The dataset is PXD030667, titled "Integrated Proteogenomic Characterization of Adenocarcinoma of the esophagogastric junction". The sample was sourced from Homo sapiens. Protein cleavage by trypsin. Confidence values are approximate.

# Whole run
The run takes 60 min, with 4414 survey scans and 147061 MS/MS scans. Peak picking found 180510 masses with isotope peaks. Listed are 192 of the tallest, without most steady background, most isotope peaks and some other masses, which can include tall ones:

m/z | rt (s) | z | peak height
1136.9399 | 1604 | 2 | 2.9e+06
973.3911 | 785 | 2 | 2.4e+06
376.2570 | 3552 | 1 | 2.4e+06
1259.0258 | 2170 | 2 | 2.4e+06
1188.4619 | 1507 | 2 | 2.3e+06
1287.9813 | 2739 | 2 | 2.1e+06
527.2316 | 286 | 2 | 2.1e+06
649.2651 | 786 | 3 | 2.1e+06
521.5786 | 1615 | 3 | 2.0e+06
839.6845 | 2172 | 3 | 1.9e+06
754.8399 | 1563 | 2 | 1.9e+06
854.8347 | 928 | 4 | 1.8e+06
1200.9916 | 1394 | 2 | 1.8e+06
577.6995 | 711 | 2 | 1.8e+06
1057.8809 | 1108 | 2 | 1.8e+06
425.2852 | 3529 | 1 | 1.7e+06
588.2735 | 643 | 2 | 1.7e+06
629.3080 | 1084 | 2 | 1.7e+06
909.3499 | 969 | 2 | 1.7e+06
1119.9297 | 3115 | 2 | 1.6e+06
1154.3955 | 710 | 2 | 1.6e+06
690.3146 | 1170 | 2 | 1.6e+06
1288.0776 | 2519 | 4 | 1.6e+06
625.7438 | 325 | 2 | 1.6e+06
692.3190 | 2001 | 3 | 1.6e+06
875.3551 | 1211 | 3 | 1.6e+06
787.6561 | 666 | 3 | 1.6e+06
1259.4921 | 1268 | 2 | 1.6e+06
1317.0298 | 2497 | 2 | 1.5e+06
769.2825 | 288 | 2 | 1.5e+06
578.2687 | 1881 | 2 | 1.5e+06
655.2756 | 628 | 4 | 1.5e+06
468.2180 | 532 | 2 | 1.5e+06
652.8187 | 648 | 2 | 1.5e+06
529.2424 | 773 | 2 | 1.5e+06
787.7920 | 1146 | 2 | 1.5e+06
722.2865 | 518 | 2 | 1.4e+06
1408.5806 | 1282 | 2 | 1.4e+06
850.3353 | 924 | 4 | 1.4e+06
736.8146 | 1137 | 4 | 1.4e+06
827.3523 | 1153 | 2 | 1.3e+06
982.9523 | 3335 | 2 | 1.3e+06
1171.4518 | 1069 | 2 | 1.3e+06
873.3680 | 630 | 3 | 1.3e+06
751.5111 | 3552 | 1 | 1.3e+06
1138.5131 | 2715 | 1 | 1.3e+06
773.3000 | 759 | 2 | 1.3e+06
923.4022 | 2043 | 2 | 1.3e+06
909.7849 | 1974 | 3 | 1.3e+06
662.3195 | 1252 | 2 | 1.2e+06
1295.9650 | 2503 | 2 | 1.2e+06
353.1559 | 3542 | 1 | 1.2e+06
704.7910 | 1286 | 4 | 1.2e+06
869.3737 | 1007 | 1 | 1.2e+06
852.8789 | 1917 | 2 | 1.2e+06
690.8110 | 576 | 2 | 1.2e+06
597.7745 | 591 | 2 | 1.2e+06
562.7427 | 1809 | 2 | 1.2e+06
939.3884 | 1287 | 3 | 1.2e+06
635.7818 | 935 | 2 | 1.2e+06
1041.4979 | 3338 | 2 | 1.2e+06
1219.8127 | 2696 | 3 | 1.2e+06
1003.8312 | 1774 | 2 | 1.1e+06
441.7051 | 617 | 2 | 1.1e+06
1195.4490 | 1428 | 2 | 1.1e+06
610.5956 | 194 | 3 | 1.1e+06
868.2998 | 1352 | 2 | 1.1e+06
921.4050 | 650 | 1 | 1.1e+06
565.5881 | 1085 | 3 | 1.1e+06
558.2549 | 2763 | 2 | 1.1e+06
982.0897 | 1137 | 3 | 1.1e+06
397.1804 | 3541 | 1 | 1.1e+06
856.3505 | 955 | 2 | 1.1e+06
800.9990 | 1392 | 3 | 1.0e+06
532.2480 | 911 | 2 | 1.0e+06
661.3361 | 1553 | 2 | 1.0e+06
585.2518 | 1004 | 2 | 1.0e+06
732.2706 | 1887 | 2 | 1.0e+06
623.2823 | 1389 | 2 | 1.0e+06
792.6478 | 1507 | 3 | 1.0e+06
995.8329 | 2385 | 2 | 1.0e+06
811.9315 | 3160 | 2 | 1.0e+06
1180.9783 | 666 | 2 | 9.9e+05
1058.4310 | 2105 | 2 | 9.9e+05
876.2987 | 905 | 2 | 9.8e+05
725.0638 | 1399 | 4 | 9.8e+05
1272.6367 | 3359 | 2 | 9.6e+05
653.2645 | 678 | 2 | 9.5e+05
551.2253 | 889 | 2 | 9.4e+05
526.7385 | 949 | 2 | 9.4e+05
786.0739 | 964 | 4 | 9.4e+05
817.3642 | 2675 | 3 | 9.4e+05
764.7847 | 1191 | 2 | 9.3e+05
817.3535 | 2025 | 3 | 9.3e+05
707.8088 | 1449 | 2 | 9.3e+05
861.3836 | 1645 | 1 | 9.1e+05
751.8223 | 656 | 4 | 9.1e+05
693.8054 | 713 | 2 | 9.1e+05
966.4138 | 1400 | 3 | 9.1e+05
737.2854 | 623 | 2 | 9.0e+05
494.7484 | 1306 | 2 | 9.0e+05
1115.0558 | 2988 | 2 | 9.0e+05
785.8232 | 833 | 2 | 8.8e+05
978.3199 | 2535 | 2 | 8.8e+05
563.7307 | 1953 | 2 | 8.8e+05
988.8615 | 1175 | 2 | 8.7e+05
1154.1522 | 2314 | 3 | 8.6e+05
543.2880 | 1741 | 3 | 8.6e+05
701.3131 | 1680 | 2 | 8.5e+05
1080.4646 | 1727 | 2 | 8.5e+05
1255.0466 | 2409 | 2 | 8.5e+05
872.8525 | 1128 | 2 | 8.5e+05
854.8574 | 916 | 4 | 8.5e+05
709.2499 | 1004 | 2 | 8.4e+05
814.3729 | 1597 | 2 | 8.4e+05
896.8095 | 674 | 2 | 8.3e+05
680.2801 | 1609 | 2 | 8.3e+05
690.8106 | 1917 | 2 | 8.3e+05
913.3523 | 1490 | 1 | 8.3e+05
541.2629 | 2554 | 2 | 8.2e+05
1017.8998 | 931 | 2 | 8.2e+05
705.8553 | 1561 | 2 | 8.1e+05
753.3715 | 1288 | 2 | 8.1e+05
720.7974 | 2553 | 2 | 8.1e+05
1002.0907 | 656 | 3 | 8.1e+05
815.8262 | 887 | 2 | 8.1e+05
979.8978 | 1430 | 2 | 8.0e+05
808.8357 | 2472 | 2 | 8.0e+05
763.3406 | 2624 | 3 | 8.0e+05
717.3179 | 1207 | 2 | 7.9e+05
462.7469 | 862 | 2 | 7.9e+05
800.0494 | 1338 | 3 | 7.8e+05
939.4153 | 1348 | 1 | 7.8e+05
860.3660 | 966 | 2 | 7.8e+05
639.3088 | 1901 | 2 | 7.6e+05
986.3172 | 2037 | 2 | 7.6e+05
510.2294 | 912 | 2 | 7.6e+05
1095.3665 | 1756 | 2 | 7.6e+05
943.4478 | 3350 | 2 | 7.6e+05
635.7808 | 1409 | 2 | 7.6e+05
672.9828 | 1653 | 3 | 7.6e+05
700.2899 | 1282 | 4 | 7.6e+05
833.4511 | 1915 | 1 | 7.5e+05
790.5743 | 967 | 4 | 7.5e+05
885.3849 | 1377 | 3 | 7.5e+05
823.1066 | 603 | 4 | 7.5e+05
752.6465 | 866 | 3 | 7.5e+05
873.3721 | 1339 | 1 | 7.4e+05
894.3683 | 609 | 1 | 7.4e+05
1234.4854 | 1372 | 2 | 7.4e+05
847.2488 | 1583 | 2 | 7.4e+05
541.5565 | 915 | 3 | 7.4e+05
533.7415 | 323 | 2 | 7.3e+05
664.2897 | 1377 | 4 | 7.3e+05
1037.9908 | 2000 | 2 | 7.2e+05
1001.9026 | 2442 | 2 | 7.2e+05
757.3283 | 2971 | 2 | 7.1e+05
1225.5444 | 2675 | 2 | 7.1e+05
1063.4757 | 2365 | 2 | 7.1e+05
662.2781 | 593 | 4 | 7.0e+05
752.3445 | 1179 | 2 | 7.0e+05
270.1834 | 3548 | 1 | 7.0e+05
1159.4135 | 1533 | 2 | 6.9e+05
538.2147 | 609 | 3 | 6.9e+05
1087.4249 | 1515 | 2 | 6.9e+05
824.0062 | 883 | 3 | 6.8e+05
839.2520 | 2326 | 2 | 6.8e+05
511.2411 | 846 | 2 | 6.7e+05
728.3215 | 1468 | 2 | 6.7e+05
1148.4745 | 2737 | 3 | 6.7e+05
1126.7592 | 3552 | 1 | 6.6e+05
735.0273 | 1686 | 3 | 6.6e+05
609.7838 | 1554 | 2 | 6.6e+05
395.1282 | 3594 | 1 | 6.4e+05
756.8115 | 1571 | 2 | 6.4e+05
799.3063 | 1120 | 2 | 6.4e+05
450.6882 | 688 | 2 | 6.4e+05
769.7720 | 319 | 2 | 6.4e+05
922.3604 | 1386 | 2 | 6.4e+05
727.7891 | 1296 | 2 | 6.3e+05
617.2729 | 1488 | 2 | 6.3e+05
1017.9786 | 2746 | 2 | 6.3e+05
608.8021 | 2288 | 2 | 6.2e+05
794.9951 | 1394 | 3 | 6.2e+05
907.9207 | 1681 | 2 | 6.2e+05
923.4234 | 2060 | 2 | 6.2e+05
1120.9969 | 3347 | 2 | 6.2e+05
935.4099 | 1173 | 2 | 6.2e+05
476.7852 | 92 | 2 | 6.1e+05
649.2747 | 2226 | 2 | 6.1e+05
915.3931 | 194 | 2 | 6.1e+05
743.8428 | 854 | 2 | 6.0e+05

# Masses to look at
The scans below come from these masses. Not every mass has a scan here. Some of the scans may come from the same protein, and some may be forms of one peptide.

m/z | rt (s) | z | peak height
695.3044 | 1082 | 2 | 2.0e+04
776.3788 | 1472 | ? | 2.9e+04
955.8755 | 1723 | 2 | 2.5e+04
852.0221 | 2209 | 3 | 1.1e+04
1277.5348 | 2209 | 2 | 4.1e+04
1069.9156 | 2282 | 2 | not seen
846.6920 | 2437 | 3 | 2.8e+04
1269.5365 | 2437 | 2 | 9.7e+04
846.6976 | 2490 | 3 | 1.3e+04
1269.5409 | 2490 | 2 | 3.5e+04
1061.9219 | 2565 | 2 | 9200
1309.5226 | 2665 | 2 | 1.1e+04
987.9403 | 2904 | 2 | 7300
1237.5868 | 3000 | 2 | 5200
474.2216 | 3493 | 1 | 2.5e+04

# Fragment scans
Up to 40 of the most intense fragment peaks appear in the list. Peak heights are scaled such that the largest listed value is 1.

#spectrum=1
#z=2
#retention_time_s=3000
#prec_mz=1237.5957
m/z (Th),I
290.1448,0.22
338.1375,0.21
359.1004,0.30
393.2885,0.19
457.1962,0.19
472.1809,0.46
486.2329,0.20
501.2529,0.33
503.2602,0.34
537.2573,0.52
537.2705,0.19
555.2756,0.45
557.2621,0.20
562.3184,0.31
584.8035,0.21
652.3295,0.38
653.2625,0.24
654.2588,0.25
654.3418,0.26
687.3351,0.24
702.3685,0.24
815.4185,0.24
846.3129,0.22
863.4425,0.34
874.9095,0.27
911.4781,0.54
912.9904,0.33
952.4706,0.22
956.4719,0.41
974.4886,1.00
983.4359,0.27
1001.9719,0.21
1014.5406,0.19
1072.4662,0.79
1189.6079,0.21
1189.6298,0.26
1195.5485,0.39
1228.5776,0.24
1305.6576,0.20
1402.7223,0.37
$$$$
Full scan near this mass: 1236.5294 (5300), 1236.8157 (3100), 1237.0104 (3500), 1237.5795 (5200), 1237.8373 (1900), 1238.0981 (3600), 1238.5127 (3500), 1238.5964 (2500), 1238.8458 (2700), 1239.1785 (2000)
Peak labels: 555.2756 b5-H3PO4, 562.3184 y5, 584.8035 b11-H3PO4 2+, 652.3295 b6-H3PO4, 653.2625 b5, 911.4781 y17 2+, 974.4886 b9-H3PO4, 1001.9719 y18 2+, 1072.4662 b9, 1228.5776 precursor-H2O 2+, 1305.6576 y12, 1402.7223 y13
Best candidate: EVDKT(+79.97)PPPQPPLISSMDSISQK
Est. probability: 0.90

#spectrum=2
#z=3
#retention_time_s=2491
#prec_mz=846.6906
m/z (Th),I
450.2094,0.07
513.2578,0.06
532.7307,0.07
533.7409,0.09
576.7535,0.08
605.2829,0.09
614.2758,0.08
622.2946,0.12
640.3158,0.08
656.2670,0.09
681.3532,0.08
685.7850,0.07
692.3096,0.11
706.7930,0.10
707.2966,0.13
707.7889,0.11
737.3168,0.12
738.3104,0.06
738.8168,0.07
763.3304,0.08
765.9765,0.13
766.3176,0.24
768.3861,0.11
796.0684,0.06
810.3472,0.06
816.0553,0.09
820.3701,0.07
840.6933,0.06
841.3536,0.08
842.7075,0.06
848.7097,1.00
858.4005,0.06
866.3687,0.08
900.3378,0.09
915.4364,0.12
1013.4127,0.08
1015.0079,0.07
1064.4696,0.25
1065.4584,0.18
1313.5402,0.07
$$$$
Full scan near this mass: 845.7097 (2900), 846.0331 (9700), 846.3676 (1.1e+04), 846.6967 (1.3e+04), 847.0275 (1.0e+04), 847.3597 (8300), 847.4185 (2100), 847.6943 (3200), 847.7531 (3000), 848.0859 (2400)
Peak labels: 450.2094 y4, 532.7307 y10 2+, 605.2829 y6-NH3, 614.2758 b11 2+, 622.2946 y6, 656.2670 y12 2+, 685.7850 b12-NH3 2+, 706.7930 y13 2+, 707.2966 y13 2+ M+1, 737.3168 y7, 763.3304 y14 2+, 840.6933 precursor-H2O 3+, 866.3687 y8, 900.3378 b8, 915.4364 b9-H3PO4, 1013.4127 b9, 1064.4696 y10
Best candidate: SLSKS(+79.97)DSDLLTC(+57.02)SPTEDATMGSR
Est. probability: 0.25
Runners-up: SLS(+79.97)KSDSDLLTC(+57.02)SPTEDATMGSR - 0.25; S(+79.97)LSKSDSDLLTC(+57.02)SPTEDATMGSR - 0.20; SLSKSDS(+79.97)DLLTC(+57.02)SPTEDATMGSR - 0.15
The peaks do not settle the modification site.

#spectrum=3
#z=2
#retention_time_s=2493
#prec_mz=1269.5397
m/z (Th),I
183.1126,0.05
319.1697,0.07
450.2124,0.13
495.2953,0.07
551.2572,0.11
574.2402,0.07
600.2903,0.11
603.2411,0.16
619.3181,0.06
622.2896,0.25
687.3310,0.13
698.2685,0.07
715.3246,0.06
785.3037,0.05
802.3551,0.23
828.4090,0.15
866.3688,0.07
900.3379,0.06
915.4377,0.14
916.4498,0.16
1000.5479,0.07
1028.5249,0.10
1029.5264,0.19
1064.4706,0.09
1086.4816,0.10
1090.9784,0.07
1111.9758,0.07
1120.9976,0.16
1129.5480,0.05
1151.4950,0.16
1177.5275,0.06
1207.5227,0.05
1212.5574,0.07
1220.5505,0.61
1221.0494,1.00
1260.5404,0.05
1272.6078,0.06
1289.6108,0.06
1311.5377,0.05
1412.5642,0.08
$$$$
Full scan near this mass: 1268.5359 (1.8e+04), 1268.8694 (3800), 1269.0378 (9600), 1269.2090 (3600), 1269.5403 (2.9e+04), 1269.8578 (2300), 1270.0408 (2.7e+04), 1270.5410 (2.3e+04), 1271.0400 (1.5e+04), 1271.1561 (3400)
Peak labels: 183.1126 b2-H3PO4, 319.1697 y3, 450.2124 y4, 551.2572 y5, 600.2903 b6-H3PO4, 622.2896 y6, 687.3310 b7-H3PO4, 698.2685 b6, 785.3037 b7, 802.3551 b8-H3PO4, 866.3688 y8, 900.3379 b8, 915.4377 b9-H3PO4, 1028.5249 b10-H3PO4, 1064.4706 y10, 1120.9976 y21-NH3 2+, 1151.4950 y11, 1177.5275 y22-NH3 2+, 1220.5505 precursor-H3PO4 2+, 1221.0494 precursor-H3PO4 2+ M+1, 1260.5404 precursor-H2O 2+, 1289.6108 b12-H3PO4, 1311.5377 y12, 1412.5642 y13
Best candidate: S(+79.97)LSKSDSDLLTC(+57.02)SPTEDATMGSR
Est. probability: 0.40
Runners-up: SLS(+79.97)KSDSDLLTC(+57.02)SPTEDATMGSR - 0.30; SLSKS(+79.97)DSDLLTC(+57.02)SPTEDATMGSR - 0.20; SLSKSDS(+79.97)DLLTC(+57.02)SPTEDATMGSR - 0.05
The peaks do not settle the modification site.

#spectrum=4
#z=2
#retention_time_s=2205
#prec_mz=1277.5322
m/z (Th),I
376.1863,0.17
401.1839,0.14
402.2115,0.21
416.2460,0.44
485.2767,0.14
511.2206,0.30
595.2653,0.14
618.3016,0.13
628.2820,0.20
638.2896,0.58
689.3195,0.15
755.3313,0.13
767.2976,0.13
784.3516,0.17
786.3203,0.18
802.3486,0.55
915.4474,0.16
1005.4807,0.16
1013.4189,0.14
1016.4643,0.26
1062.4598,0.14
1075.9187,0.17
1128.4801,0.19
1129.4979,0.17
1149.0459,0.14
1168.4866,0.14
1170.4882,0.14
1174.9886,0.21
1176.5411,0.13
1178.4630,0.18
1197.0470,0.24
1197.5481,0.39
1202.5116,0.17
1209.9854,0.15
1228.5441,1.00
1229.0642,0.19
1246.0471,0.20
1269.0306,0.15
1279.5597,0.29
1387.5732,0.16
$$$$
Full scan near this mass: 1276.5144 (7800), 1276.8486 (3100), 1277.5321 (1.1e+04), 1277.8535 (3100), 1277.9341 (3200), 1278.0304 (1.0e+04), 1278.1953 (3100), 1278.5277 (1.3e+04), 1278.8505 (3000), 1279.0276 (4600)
Peak labels: 416.2460 b4, 485.2767 b5-H2O, 618.3016 b6, 638.2896 y6, 689.3195 y7-CH4SO, 767.2976 b7-H2O, 786.3203 b14 2+, 802.3486 b8-H3PO4, 915.4474 b9-H3PO4, 1013.4189 b9, 1016.4643 y10-CH4SO, 1062.4598 y10-H2O, 1128.4801 y21-H3PO4 2+, 1168.4866 y21-H2O 2+, 1228.5441 precursor-H3PO4 2+, 1269.0306 precursor-NH3 2+, 1387.5732 b12
Best candidate: SLSKSDS(+79.97)DLLTC(+57.02)SPTEDATM(+15.99)GSR
Est. probability: 0.70
Runners-up: SLSKS(+79.97)DSDLLTC(+57.02)SPTEDATM(+15.99)GSR - 0.10
The peaks do not settle the modification site.

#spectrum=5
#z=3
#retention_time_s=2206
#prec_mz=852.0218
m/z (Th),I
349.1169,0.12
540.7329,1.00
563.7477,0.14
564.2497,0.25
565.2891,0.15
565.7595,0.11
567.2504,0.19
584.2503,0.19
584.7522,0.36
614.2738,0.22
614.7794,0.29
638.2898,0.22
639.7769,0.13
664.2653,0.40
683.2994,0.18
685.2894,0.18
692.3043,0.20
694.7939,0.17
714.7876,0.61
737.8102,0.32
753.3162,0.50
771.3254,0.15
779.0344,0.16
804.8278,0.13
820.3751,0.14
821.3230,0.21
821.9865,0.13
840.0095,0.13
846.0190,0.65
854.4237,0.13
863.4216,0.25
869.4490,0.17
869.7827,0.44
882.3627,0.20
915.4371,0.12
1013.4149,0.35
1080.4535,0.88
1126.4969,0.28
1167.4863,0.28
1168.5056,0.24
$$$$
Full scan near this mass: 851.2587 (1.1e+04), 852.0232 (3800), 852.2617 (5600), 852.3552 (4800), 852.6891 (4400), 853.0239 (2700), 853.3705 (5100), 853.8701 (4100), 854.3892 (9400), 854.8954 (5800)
Peak labels: 349.1169 int TC(+57.02)S, 540.7329 y10 2+, 563.7477 b10 2+, 565.2891 b11-H3PO4 2+, 567.2504 y5, 584.2503 y11 2+, 614.2738 b11 2+, 614.7794 b11 2+ M+1, 638.2898 y6, 664.2653 y12 2+, 685.2894 b12-H2O 2+, 714.7876 y13 2+, 737.8102 b13 2+, 753.3162 y7, 771.3254 y14 2+, 846.0190 precursor-H2O 3+, 882.3627 y8, 915.4371 b9-H3PO4, 1013.4149 b9, 1080.4535 y10, 1126.4969 b10, 1167.4863 y11
Best candidate: SLSKS(+79.97)DSDLLTC(+57.02)SPTEDATM(+15.99)GSR
Est. probability: 0.30
Runners-up: SLS(+79.97)KSDSDLLTC(+57.02)SPTEDATM(+15.99)GSR - 0.30; SLSKSDS(+79.97)DLLTC(+57.02)SPTEDATM(+15.99)GSR - 0.25; S(+79.97)LSKSDSDLLTC(+57.02)SPTEDATM(+15.99)GSR - 0.05
The peaks do not settle the modification site.

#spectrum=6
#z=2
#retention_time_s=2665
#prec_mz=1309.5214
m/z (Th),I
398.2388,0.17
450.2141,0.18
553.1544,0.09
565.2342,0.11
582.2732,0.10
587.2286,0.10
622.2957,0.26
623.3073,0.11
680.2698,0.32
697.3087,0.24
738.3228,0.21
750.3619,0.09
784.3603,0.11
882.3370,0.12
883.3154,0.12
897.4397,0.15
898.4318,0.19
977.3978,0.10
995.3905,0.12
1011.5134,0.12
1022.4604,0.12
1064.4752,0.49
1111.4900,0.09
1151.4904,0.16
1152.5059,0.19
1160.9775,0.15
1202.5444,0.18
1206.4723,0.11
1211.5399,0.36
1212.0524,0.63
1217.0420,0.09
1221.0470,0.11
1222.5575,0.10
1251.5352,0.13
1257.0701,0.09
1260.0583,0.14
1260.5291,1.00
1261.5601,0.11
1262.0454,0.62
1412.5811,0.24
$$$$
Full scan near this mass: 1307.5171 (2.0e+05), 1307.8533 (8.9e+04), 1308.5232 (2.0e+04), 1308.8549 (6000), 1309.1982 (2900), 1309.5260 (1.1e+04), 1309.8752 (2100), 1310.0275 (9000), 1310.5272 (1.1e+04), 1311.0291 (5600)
Peak labels: 398.2388 b4-H3PO4, 450.2141 y4, 565.2342 b5-H3PO4, 622.2957 y6, 680.2698 b6-H3PO4, 882.3370 b8-H3PO4, 1064.4752 y10, 1151.4904 y11, 1160.9775 y21-NH3 2+, 1206.4723 b10, 1217.0420 y22-H2O 2+, 1260.5291 precursor-H3PO4 2+, 1412.5811 y13
Best candidate: S(+79.97)LSKS(+79.97)DSDLLTC(+57.02)SPTEDATMGSR
Est. probability: 0.35
Runners-up: SLS(+79.97)KS(+79.97)DSDLLTC(+57.02)SPTEDATMGSR - 0.25; S(+79.97)LS(+79.97)KSDSDLLTC(+57.02)SPTEDATMGSR - 0.10; SLS(+79.97)KSDS(+79.97)DLLTC(+57.02)SPTEDATMGSR - 0.10
The peaks do not settle the modification site.

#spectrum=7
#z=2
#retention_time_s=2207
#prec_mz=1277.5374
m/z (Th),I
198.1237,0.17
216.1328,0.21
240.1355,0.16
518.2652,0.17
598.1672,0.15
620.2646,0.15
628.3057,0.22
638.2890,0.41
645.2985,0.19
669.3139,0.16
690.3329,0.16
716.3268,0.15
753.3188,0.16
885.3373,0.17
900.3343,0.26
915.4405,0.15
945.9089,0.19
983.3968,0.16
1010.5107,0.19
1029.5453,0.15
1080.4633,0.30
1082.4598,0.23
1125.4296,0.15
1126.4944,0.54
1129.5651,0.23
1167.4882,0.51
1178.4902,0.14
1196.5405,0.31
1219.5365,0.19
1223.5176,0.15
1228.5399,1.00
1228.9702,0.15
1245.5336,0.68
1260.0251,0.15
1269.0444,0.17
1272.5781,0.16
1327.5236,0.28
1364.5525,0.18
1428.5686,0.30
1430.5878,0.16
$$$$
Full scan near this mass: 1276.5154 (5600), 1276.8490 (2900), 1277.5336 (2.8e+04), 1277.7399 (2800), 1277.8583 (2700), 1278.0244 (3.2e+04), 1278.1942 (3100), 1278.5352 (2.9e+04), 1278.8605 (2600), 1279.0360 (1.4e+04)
Peak labels: 198.1237 int SK-H2O, 216.1328 int SK, 638.2890 y6, 645.2985 b12-H3PO4 2+, 753.3188 y7, 900.3343 b8, 915.4405 b9-H3PO4, 983.3968 y9, 1080.4633 y10, 1125.4296 y20-NH3 2+, 1126.4944 b10, 1129.5651 b11-H3PO4, 1167.4882 y11, 1228.5399 precursor-H3PO4 2+, 1245.5336 precursor-CH4SO 2+, 1327.5236 y12, 1428.5686 y13
Best candidate: SLSKS(+79.97)DSDLLTC(+57.02)SPTEDATM(+15.99)GSR
Est. probability: 0.30
Runners-up: S(+79.97)LSKSDSDLLTC(+57.02)SPTEDATM(+15.99)GSR - 0.25; SLS(+79.97)KSDSDLLTC(+57.02)SPTEDATM(+15.99)GSR - 0.25; SLSKSDS(+79.97)DLLTC(+57.02)SPTEDATM(+15.99)GSR - 0.10
The peaks do not settle the modification site.

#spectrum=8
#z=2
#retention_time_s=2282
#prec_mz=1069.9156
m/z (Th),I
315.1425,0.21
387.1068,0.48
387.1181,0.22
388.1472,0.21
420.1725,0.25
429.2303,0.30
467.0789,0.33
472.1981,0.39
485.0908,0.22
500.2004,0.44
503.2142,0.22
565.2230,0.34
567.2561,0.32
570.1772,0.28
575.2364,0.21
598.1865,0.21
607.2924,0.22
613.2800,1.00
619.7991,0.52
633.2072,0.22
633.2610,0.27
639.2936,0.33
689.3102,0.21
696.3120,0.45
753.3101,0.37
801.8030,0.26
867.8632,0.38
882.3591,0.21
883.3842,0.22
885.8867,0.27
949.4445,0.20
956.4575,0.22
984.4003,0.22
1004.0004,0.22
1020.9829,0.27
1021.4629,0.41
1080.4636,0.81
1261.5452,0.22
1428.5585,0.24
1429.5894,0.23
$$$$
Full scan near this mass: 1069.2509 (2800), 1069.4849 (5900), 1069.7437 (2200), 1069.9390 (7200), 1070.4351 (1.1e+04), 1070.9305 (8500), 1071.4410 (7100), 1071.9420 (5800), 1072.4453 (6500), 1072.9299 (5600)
Peak labels: 387.1181 b4-H3PO4, 429.2303 int SDLL, 467.0789 b4-H2O, 485.0908 b4, 500.2004 b5-H3PO4, 567.2561 y5, 575.2364 y11-H2O 2+, 613.2800 b6-H3PO4, 753.3101 y7, 882.3591 y8, 1080.4636 y10, 1428.5585 y13
Best candidate: S(+79.97)DSDLLTC(+57.02)SPTEDATM(+15.99)GSR
Est. probability: 0.80
Runners-up: SDS(+79.97)DLLTC(+57.02)SPTEDATM(+15.99)GSR - 0.10
The peaks do not settle the modification site.

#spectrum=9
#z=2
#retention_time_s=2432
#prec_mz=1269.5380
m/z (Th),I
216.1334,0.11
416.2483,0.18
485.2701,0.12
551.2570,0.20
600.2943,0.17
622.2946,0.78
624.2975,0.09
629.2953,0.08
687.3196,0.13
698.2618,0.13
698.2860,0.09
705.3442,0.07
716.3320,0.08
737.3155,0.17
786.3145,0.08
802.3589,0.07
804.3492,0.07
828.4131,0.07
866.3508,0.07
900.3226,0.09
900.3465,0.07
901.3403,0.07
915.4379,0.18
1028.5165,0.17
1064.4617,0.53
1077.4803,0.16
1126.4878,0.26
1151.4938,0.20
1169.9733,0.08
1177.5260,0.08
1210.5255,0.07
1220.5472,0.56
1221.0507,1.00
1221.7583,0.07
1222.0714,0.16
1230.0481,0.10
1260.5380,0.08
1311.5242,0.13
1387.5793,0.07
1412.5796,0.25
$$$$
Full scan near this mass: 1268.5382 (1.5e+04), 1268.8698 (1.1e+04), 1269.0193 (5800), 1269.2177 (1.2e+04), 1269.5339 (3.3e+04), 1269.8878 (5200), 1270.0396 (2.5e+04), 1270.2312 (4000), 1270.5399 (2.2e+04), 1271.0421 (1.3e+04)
Peak labels: 216.1334 int SK, 416.2483 b4, 485.2701 b5-H3PO4, 551.2570 y5, 600.2943 b6-H3PO4, 622.2946 y6, 687.3196 b7-H3PO4, 698.2860 b6, 737.3155 y7, 802.3589 b8-H3PO4, 866.3508 y8, 900.3465 b8, 915.4379 b9-H3PO4, 1028.5165 b10-H3PO4, 1064.4617 y10, 1126.4878 b10, 1151.4938 y11, 1210.5255 b11-NH3, 1220.5472 precursor-H3PO4 2+, 1221.0507 precursor-H3PO4 2+ M+1, 1260.5380 precursor-H2O 2+, 1311.5242 y12, 1387.5793 b12, 1412.5796 y13
Best candidate: SLSKS(+79.97)DSDLLTC(+57.02)SPTEDATMGSR
Est. probability: 0.70
Runners-up: SLSKSDS(+79.97)DLLTC(+57.02)SPTEDATMGSR - 0.20; SLS(+79.97)KSDSDLLTC(+57.02)SPTEDATMGSR - 0.05
The peaks do not settle the modification site.

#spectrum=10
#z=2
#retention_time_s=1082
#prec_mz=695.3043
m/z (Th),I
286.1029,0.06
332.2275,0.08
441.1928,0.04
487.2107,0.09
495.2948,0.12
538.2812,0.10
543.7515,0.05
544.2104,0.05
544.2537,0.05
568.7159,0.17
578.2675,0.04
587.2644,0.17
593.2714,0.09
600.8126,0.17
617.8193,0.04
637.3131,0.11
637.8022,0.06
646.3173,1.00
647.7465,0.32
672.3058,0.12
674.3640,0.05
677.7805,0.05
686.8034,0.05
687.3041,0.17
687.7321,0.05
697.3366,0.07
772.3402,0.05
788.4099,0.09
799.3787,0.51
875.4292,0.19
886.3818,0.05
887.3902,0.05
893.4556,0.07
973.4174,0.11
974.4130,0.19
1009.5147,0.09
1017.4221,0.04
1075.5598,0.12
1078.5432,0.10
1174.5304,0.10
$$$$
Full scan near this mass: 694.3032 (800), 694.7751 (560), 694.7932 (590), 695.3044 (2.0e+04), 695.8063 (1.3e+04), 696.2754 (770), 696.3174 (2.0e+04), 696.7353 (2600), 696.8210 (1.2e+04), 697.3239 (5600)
Peak labels: 286.1029 b3-H2O, 332.2275 y3, 487.2107 y8 2+, 538.2812 y10-H3PO4 2+, 543.7515 y9 2+, 544.2537 y9 2+ M+1, 578.2675 y10-H2O 2+, 587.2644 y10 2+, 646.3173 precursor-H3PO4 2+, 674.3640 y6-H3PO4, 772.3402 y6, 788.4099 y7-H3PO4, 875.4292 y8-H3PO4, 886.3818 y7, 887.3902 y7 M+1, 973.4174 y8, 1017.4221 b10-H3PO4, 1075.5598 y10-H3PO4
Best candidate: SESLSNC(+57.02)S(+79.97)IGKK
Est. probability: 0.99

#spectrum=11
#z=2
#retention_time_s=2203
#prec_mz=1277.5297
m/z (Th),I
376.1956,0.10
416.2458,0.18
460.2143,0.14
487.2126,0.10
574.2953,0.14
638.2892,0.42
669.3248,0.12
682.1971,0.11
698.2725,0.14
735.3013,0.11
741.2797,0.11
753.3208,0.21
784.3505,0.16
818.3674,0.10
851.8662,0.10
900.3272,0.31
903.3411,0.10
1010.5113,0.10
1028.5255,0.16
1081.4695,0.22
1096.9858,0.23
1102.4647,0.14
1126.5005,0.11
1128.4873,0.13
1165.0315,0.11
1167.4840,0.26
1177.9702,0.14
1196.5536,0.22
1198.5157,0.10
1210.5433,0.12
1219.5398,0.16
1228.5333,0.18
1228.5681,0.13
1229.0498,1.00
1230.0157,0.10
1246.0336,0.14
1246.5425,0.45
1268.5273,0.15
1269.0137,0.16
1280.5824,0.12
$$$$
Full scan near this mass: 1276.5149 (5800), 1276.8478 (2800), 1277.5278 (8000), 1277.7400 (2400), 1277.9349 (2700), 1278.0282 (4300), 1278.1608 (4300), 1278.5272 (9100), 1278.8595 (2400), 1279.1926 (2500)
Peak labels: 416.2458 b4, 574.2953 y6-CH4SO, 638.2892 y6, 698.2725 b6, 735.3013 y7-H2O, 753.3208 y7, 900.3272 b8, 1028.5255 b10-H3PO4, 1126.5005 b10, 1128.4873 y21-H3PO4 2+, 1167.4840 y11, 1228.5333 precursor-H3PO4 2+, 1268.5273 precursor-H2O 2+, 1269.0137 precursor-NH3 2+
Best candidate: SLSKS(+79.97)DSDLLTC(+57.02)SPTEDATM(+15.99)GSR
Est. probability: 0.55
Runners-up: SLS(+79.97)KSDSDLLTC(+57.02)SPTEDATM(+15.99)GSR - 0.25; SLSKSDS(+79.97)DLLTC(+57.02)SPTEDATM(+15.99)GSR - 0.05; S(+79.97)LSKSDSDLLTC(+57.02)SPTEDATM(+15.99)GSR - 0.05
The peaks do not settle the modification site.

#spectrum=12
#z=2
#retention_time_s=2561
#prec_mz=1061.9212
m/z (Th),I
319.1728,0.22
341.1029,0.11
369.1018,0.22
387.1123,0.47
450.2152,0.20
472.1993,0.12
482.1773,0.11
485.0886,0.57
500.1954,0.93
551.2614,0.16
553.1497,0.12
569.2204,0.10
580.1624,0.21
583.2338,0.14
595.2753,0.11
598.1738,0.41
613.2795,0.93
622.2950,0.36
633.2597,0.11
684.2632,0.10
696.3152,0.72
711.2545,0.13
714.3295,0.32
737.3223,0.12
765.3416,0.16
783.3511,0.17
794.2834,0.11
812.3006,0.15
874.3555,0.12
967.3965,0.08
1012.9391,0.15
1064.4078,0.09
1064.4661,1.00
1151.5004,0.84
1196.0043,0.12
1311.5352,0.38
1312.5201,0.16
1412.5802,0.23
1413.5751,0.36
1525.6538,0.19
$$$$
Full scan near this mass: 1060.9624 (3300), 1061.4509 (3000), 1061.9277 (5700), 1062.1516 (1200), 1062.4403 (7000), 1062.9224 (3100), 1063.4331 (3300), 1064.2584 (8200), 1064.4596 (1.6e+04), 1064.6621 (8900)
Peak labels: 319.1728 y3, 387.1123 b4-H3PO4, 450.2152 y4, 485.0886 b4, 500.1954 b5-H3PO4, 551.2614 y5, 580.1624 b5-H2O, 598.1738 b5, 613.2795 b6-H3PO4, 622.2950 y6, 711.2545 b6, 714.3295 b7-H3PO4, 737.3223 y7, 794.2834 b7-H2O, 812.3006 b7, 874.3555 b8-H3PO4, 967.3965 y9, 1012.9391 precursor-H3PO4 2+, 1064.4661 y10, 1151.5004 y11, 1311.5352 y12, 1412.5802 y13, 1413.5751 y13 M+1, 1525.6538 y14
Best candidate: SDS(+79.97)DLLTC(+57.02)SPTEDATMGSR
Est. probability: 0.75
Runners-up: S(+79.97)DSDLLTC(+57.02)SPTEDATMGSR - 0.20
The peaks do not settle the modification site.

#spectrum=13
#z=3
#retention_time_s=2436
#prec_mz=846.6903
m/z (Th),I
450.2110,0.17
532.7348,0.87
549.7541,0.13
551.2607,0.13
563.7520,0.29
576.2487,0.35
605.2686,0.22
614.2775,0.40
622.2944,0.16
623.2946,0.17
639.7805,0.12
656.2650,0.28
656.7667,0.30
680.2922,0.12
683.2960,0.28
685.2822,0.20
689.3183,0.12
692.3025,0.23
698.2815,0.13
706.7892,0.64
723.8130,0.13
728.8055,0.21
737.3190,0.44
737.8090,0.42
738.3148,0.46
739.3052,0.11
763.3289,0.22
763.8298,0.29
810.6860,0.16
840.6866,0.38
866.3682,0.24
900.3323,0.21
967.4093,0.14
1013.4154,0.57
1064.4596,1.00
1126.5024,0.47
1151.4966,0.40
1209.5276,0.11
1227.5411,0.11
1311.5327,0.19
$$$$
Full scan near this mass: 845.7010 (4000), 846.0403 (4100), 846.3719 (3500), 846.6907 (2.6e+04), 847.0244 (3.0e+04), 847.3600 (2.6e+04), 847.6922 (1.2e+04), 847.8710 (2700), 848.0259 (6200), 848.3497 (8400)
Peak labels: 450.2110 y4, 532.7348 y10 2+, 551.2607 y5, 563.7520 b10 2+, 576.2487 y11 2+, 605.2686 y6-NH3, 614.2775 b11 2+, 622.2944 y6, 656.2650 y12 2+, 656.7667 y12 2+ M+1, 685.2822 b12-H2O 2+, 698.2815 b6, 706.7892 y13 2+, 728.8055 b13-H2O 2+, 737.3190 y7, 737.8090 b13 2+, 738.3148 b13 2+ M+1, 763.3289 y14 2+, 763.8298 y14 2+ M+1, 840.6866 precursor-H2O 3+, 866.3682 y8, 900.3323 b8, 967.4093 y9, 1013.4154 b9, 1064.4596 y10, 1126.5024 b10, 1151.4966 y11, 1209.5276 b11-H2O, 1227.5411 b11, 1311.5327 y12
Best candidate: SLS(+79.97)KSDSDLLTC(+57.02)SPTEDATMGSR
Est. probability: 0.45
Runners-up: SLSKS(+79.97)DSDLLTC(+57.02)SPTEDATMGSR - 0.35; SLSKSDS(+79.97)DLLTC(+57.02)SPTEDATMGSR - 0.15; S(+79.97)LSKSDSDLLTC(+57.02)SPTEDATMGSR - 0.10
The peaks do not settle the modification site.

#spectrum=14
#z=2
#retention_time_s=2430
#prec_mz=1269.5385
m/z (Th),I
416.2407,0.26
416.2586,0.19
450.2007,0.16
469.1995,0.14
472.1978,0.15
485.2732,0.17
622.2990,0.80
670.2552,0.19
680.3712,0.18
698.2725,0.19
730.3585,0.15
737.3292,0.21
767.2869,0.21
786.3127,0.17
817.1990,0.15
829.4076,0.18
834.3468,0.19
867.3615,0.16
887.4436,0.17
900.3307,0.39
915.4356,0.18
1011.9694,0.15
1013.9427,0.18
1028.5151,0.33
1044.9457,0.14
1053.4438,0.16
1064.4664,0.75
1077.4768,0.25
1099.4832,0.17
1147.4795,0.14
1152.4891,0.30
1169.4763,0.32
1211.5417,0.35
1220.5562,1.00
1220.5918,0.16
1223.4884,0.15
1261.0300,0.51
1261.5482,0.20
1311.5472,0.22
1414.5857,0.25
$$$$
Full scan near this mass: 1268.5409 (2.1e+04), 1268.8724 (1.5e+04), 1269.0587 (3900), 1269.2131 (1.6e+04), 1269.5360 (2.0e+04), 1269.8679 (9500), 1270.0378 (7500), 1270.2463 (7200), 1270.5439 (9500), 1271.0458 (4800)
Peak labels: 416.2586 b4, 485.2732 b5-H3PO4, 622.2990 y6, 698.2725 b6, 737.3292 y7, 767.2869 b7-H2O, 900.3307 b8, 915.4356 b9-H3PO4, 1028.5151 b10-H3PO4, 1044.9457 b19 2+, 1064.4664 y10, 1169.4763 y21 2+, 1220.5562 precursor-H3PO4 2+, 1261.0300 precursor-NH3 2+, 1311.5472 y12
Best candidate: SLSKS(+79.97)DSDLLTC(+57.02)SPTEDATMGSR
Est. probability: 0.45
Runners-up: SLS(+79.97)KSDSDLLTC(+57.02)SPTEDATMGSR - 0.25; S(+79.97)LSKSDSDLLTC(+57.02)SPTEDATMGSR - 0.15; SLSKSDS(+79.97)DLLTC(+57.02)SPTEDATMGSR - 0.10
The peaks do not settle the modification site.

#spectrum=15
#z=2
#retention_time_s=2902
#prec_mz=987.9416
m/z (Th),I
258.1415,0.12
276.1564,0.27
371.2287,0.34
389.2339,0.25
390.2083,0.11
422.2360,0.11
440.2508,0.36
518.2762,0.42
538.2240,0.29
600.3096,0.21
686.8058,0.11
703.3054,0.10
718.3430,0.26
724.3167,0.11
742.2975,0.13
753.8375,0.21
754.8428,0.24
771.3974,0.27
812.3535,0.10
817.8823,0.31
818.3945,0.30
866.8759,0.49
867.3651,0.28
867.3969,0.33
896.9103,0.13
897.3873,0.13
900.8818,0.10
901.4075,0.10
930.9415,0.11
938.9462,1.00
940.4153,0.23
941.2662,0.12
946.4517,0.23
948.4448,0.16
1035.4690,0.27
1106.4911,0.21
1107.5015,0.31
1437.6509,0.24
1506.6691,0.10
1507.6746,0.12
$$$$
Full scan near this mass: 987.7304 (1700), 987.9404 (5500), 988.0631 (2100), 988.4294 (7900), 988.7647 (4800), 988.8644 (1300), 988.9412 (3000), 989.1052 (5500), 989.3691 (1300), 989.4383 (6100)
Peak labels: 258.1415 y2-H2O, 276.1564 y2, 371.2287 b3, 389.2339 y3, 440.2508 b4-H3PO4, 518.2762 y4, 538.2240 b4, 753.8375 y13-H3PO4 2+, 771.3974 b7-H3PO4, 817.8823 y14-H3PO4 2+, 866.8759 y14 2+, 938.9462 precursor-H3PO4 2+, 940.4153 b8, 948.4448 y7, 1035.4690 y8, 1106.4911 y9, 1437.6509 y12, 1506.6691 y13-H3PO4, 1507.6746 y13-H3PO4 M+1
Best candidate: LEKS(+79.97)PSFASEWDEIEK
Est. probability: 0.99

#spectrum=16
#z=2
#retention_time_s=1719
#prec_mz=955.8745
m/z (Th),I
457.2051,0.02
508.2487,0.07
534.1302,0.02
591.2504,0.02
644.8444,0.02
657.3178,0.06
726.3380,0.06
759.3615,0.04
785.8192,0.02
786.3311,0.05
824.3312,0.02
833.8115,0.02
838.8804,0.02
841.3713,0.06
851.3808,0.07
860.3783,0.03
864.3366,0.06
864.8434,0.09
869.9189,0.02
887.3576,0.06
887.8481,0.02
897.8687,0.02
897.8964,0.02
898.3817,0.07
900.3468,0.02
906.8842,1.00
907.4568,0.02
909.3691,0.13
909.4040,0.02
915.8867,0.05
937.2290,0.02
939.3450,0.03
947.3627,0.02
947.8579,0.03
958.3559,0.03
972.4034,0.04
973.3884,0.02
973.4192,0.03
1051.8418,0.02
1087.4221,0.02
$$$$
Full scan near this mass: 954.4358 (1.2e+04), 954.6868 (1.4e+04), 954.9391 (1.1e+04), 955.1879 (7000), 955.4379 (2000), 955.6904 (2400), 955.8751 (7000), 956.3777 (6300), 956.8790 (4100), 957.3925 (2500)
Peak labels: 508.2487 y4, 657.3178 b5, 726.3380 b6-H3PO4, 785.8192 y13-H3PO4 2+, 786.3311 y6, 824.3312 b6, 841.3713 b7-H3PO4, 898.3817 b8-H3PO4, 906.8842 precursor-H3PO4 2+, 939.3450 b7, 947.3627 precursor-NH3 2+, 947.8579 precursor-NH3 2+ M+1, 972.4034 y8, 1087.4221 y9
Best candidate: IEREES(+79.97)DGEYDEFGR
Est. probability: 0.99

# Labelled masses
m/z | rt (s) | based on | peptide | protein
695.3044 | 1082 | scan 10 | SESLSNC(+57.02)S(+79.97)IGKK | ANKS1A
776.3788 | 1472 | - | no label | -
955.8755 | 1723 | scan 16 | IEREES(+79.97)DGEYDEFGR | ZRANB2 (or a close relative)
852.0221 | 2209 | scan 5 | SLSKS(+79.97)DSDLLTC(+57.02)SPTEDATM(+15.99)GSR (site uncertain) | ANKS1A
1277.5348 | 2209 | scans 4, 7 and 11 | SLSKSDS(+79.97)DLLTC(+57.02)SPTEDATM(+15.99)GSR (uncertain) | ANKS1A, if the peptide is right
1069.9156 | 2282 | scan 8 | S(+79.97)DSDLLTC(+57.02)SPTEDATM(+15.99)GSR (site uncertain) | ANKS1A
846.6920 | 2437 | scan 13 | SLS(+79.97)KSDSDLLTC(+57.02)SPTEDATMGSR (site uncertain) | ANKS1A
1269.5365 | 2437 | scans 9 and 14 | SLSKS(+79.97)DSDLLTC(+57.02)SPTEDATMGSR (site uncertain) | ANKS1A
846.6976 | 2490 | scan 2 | SLSKS(+79.97)DSDLLTC(+57.02)SPTEDATMGSR (site uncertain) | ANKS1A
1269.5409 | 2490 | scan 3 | S(+79.97)LSKSDSDLLTC(+57.02)SPTEDATMGSR (site uncertain) | ANKS1A
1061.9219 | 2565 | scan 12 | SDS(+79.97)DLLTC(+57.02)SPTEDATMGSR (site uncertain) | ANKS1A
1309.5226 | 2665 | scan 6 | S(+79.97)LSKS(+79.97)DSDLLTC(+57.02)SPTEDATMGSR (only a guess) | ANKS1A, if the peptide is right
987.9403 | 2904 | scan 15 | LEKS(+79.97)PSFASEWDEIEK | ANKS1A
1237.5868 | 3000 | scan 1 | EVDKT(+79.97)PPPQPPLISSMDSISQK | ANKS1A
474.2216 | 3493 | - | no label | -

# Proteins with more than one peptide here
- Scans 1, 2, 3, 5, 7, 8, 9, 10, 11, 12, 13, 14 and 15: 5 peptides of Ankyrin repeat and SAM domain-containing protein 1A (ANKS1A, Q92625). These scans cover residues 314-335, 622-656 and 658-673 of its 1134 residues. Scans 4 and 6 may belong here too.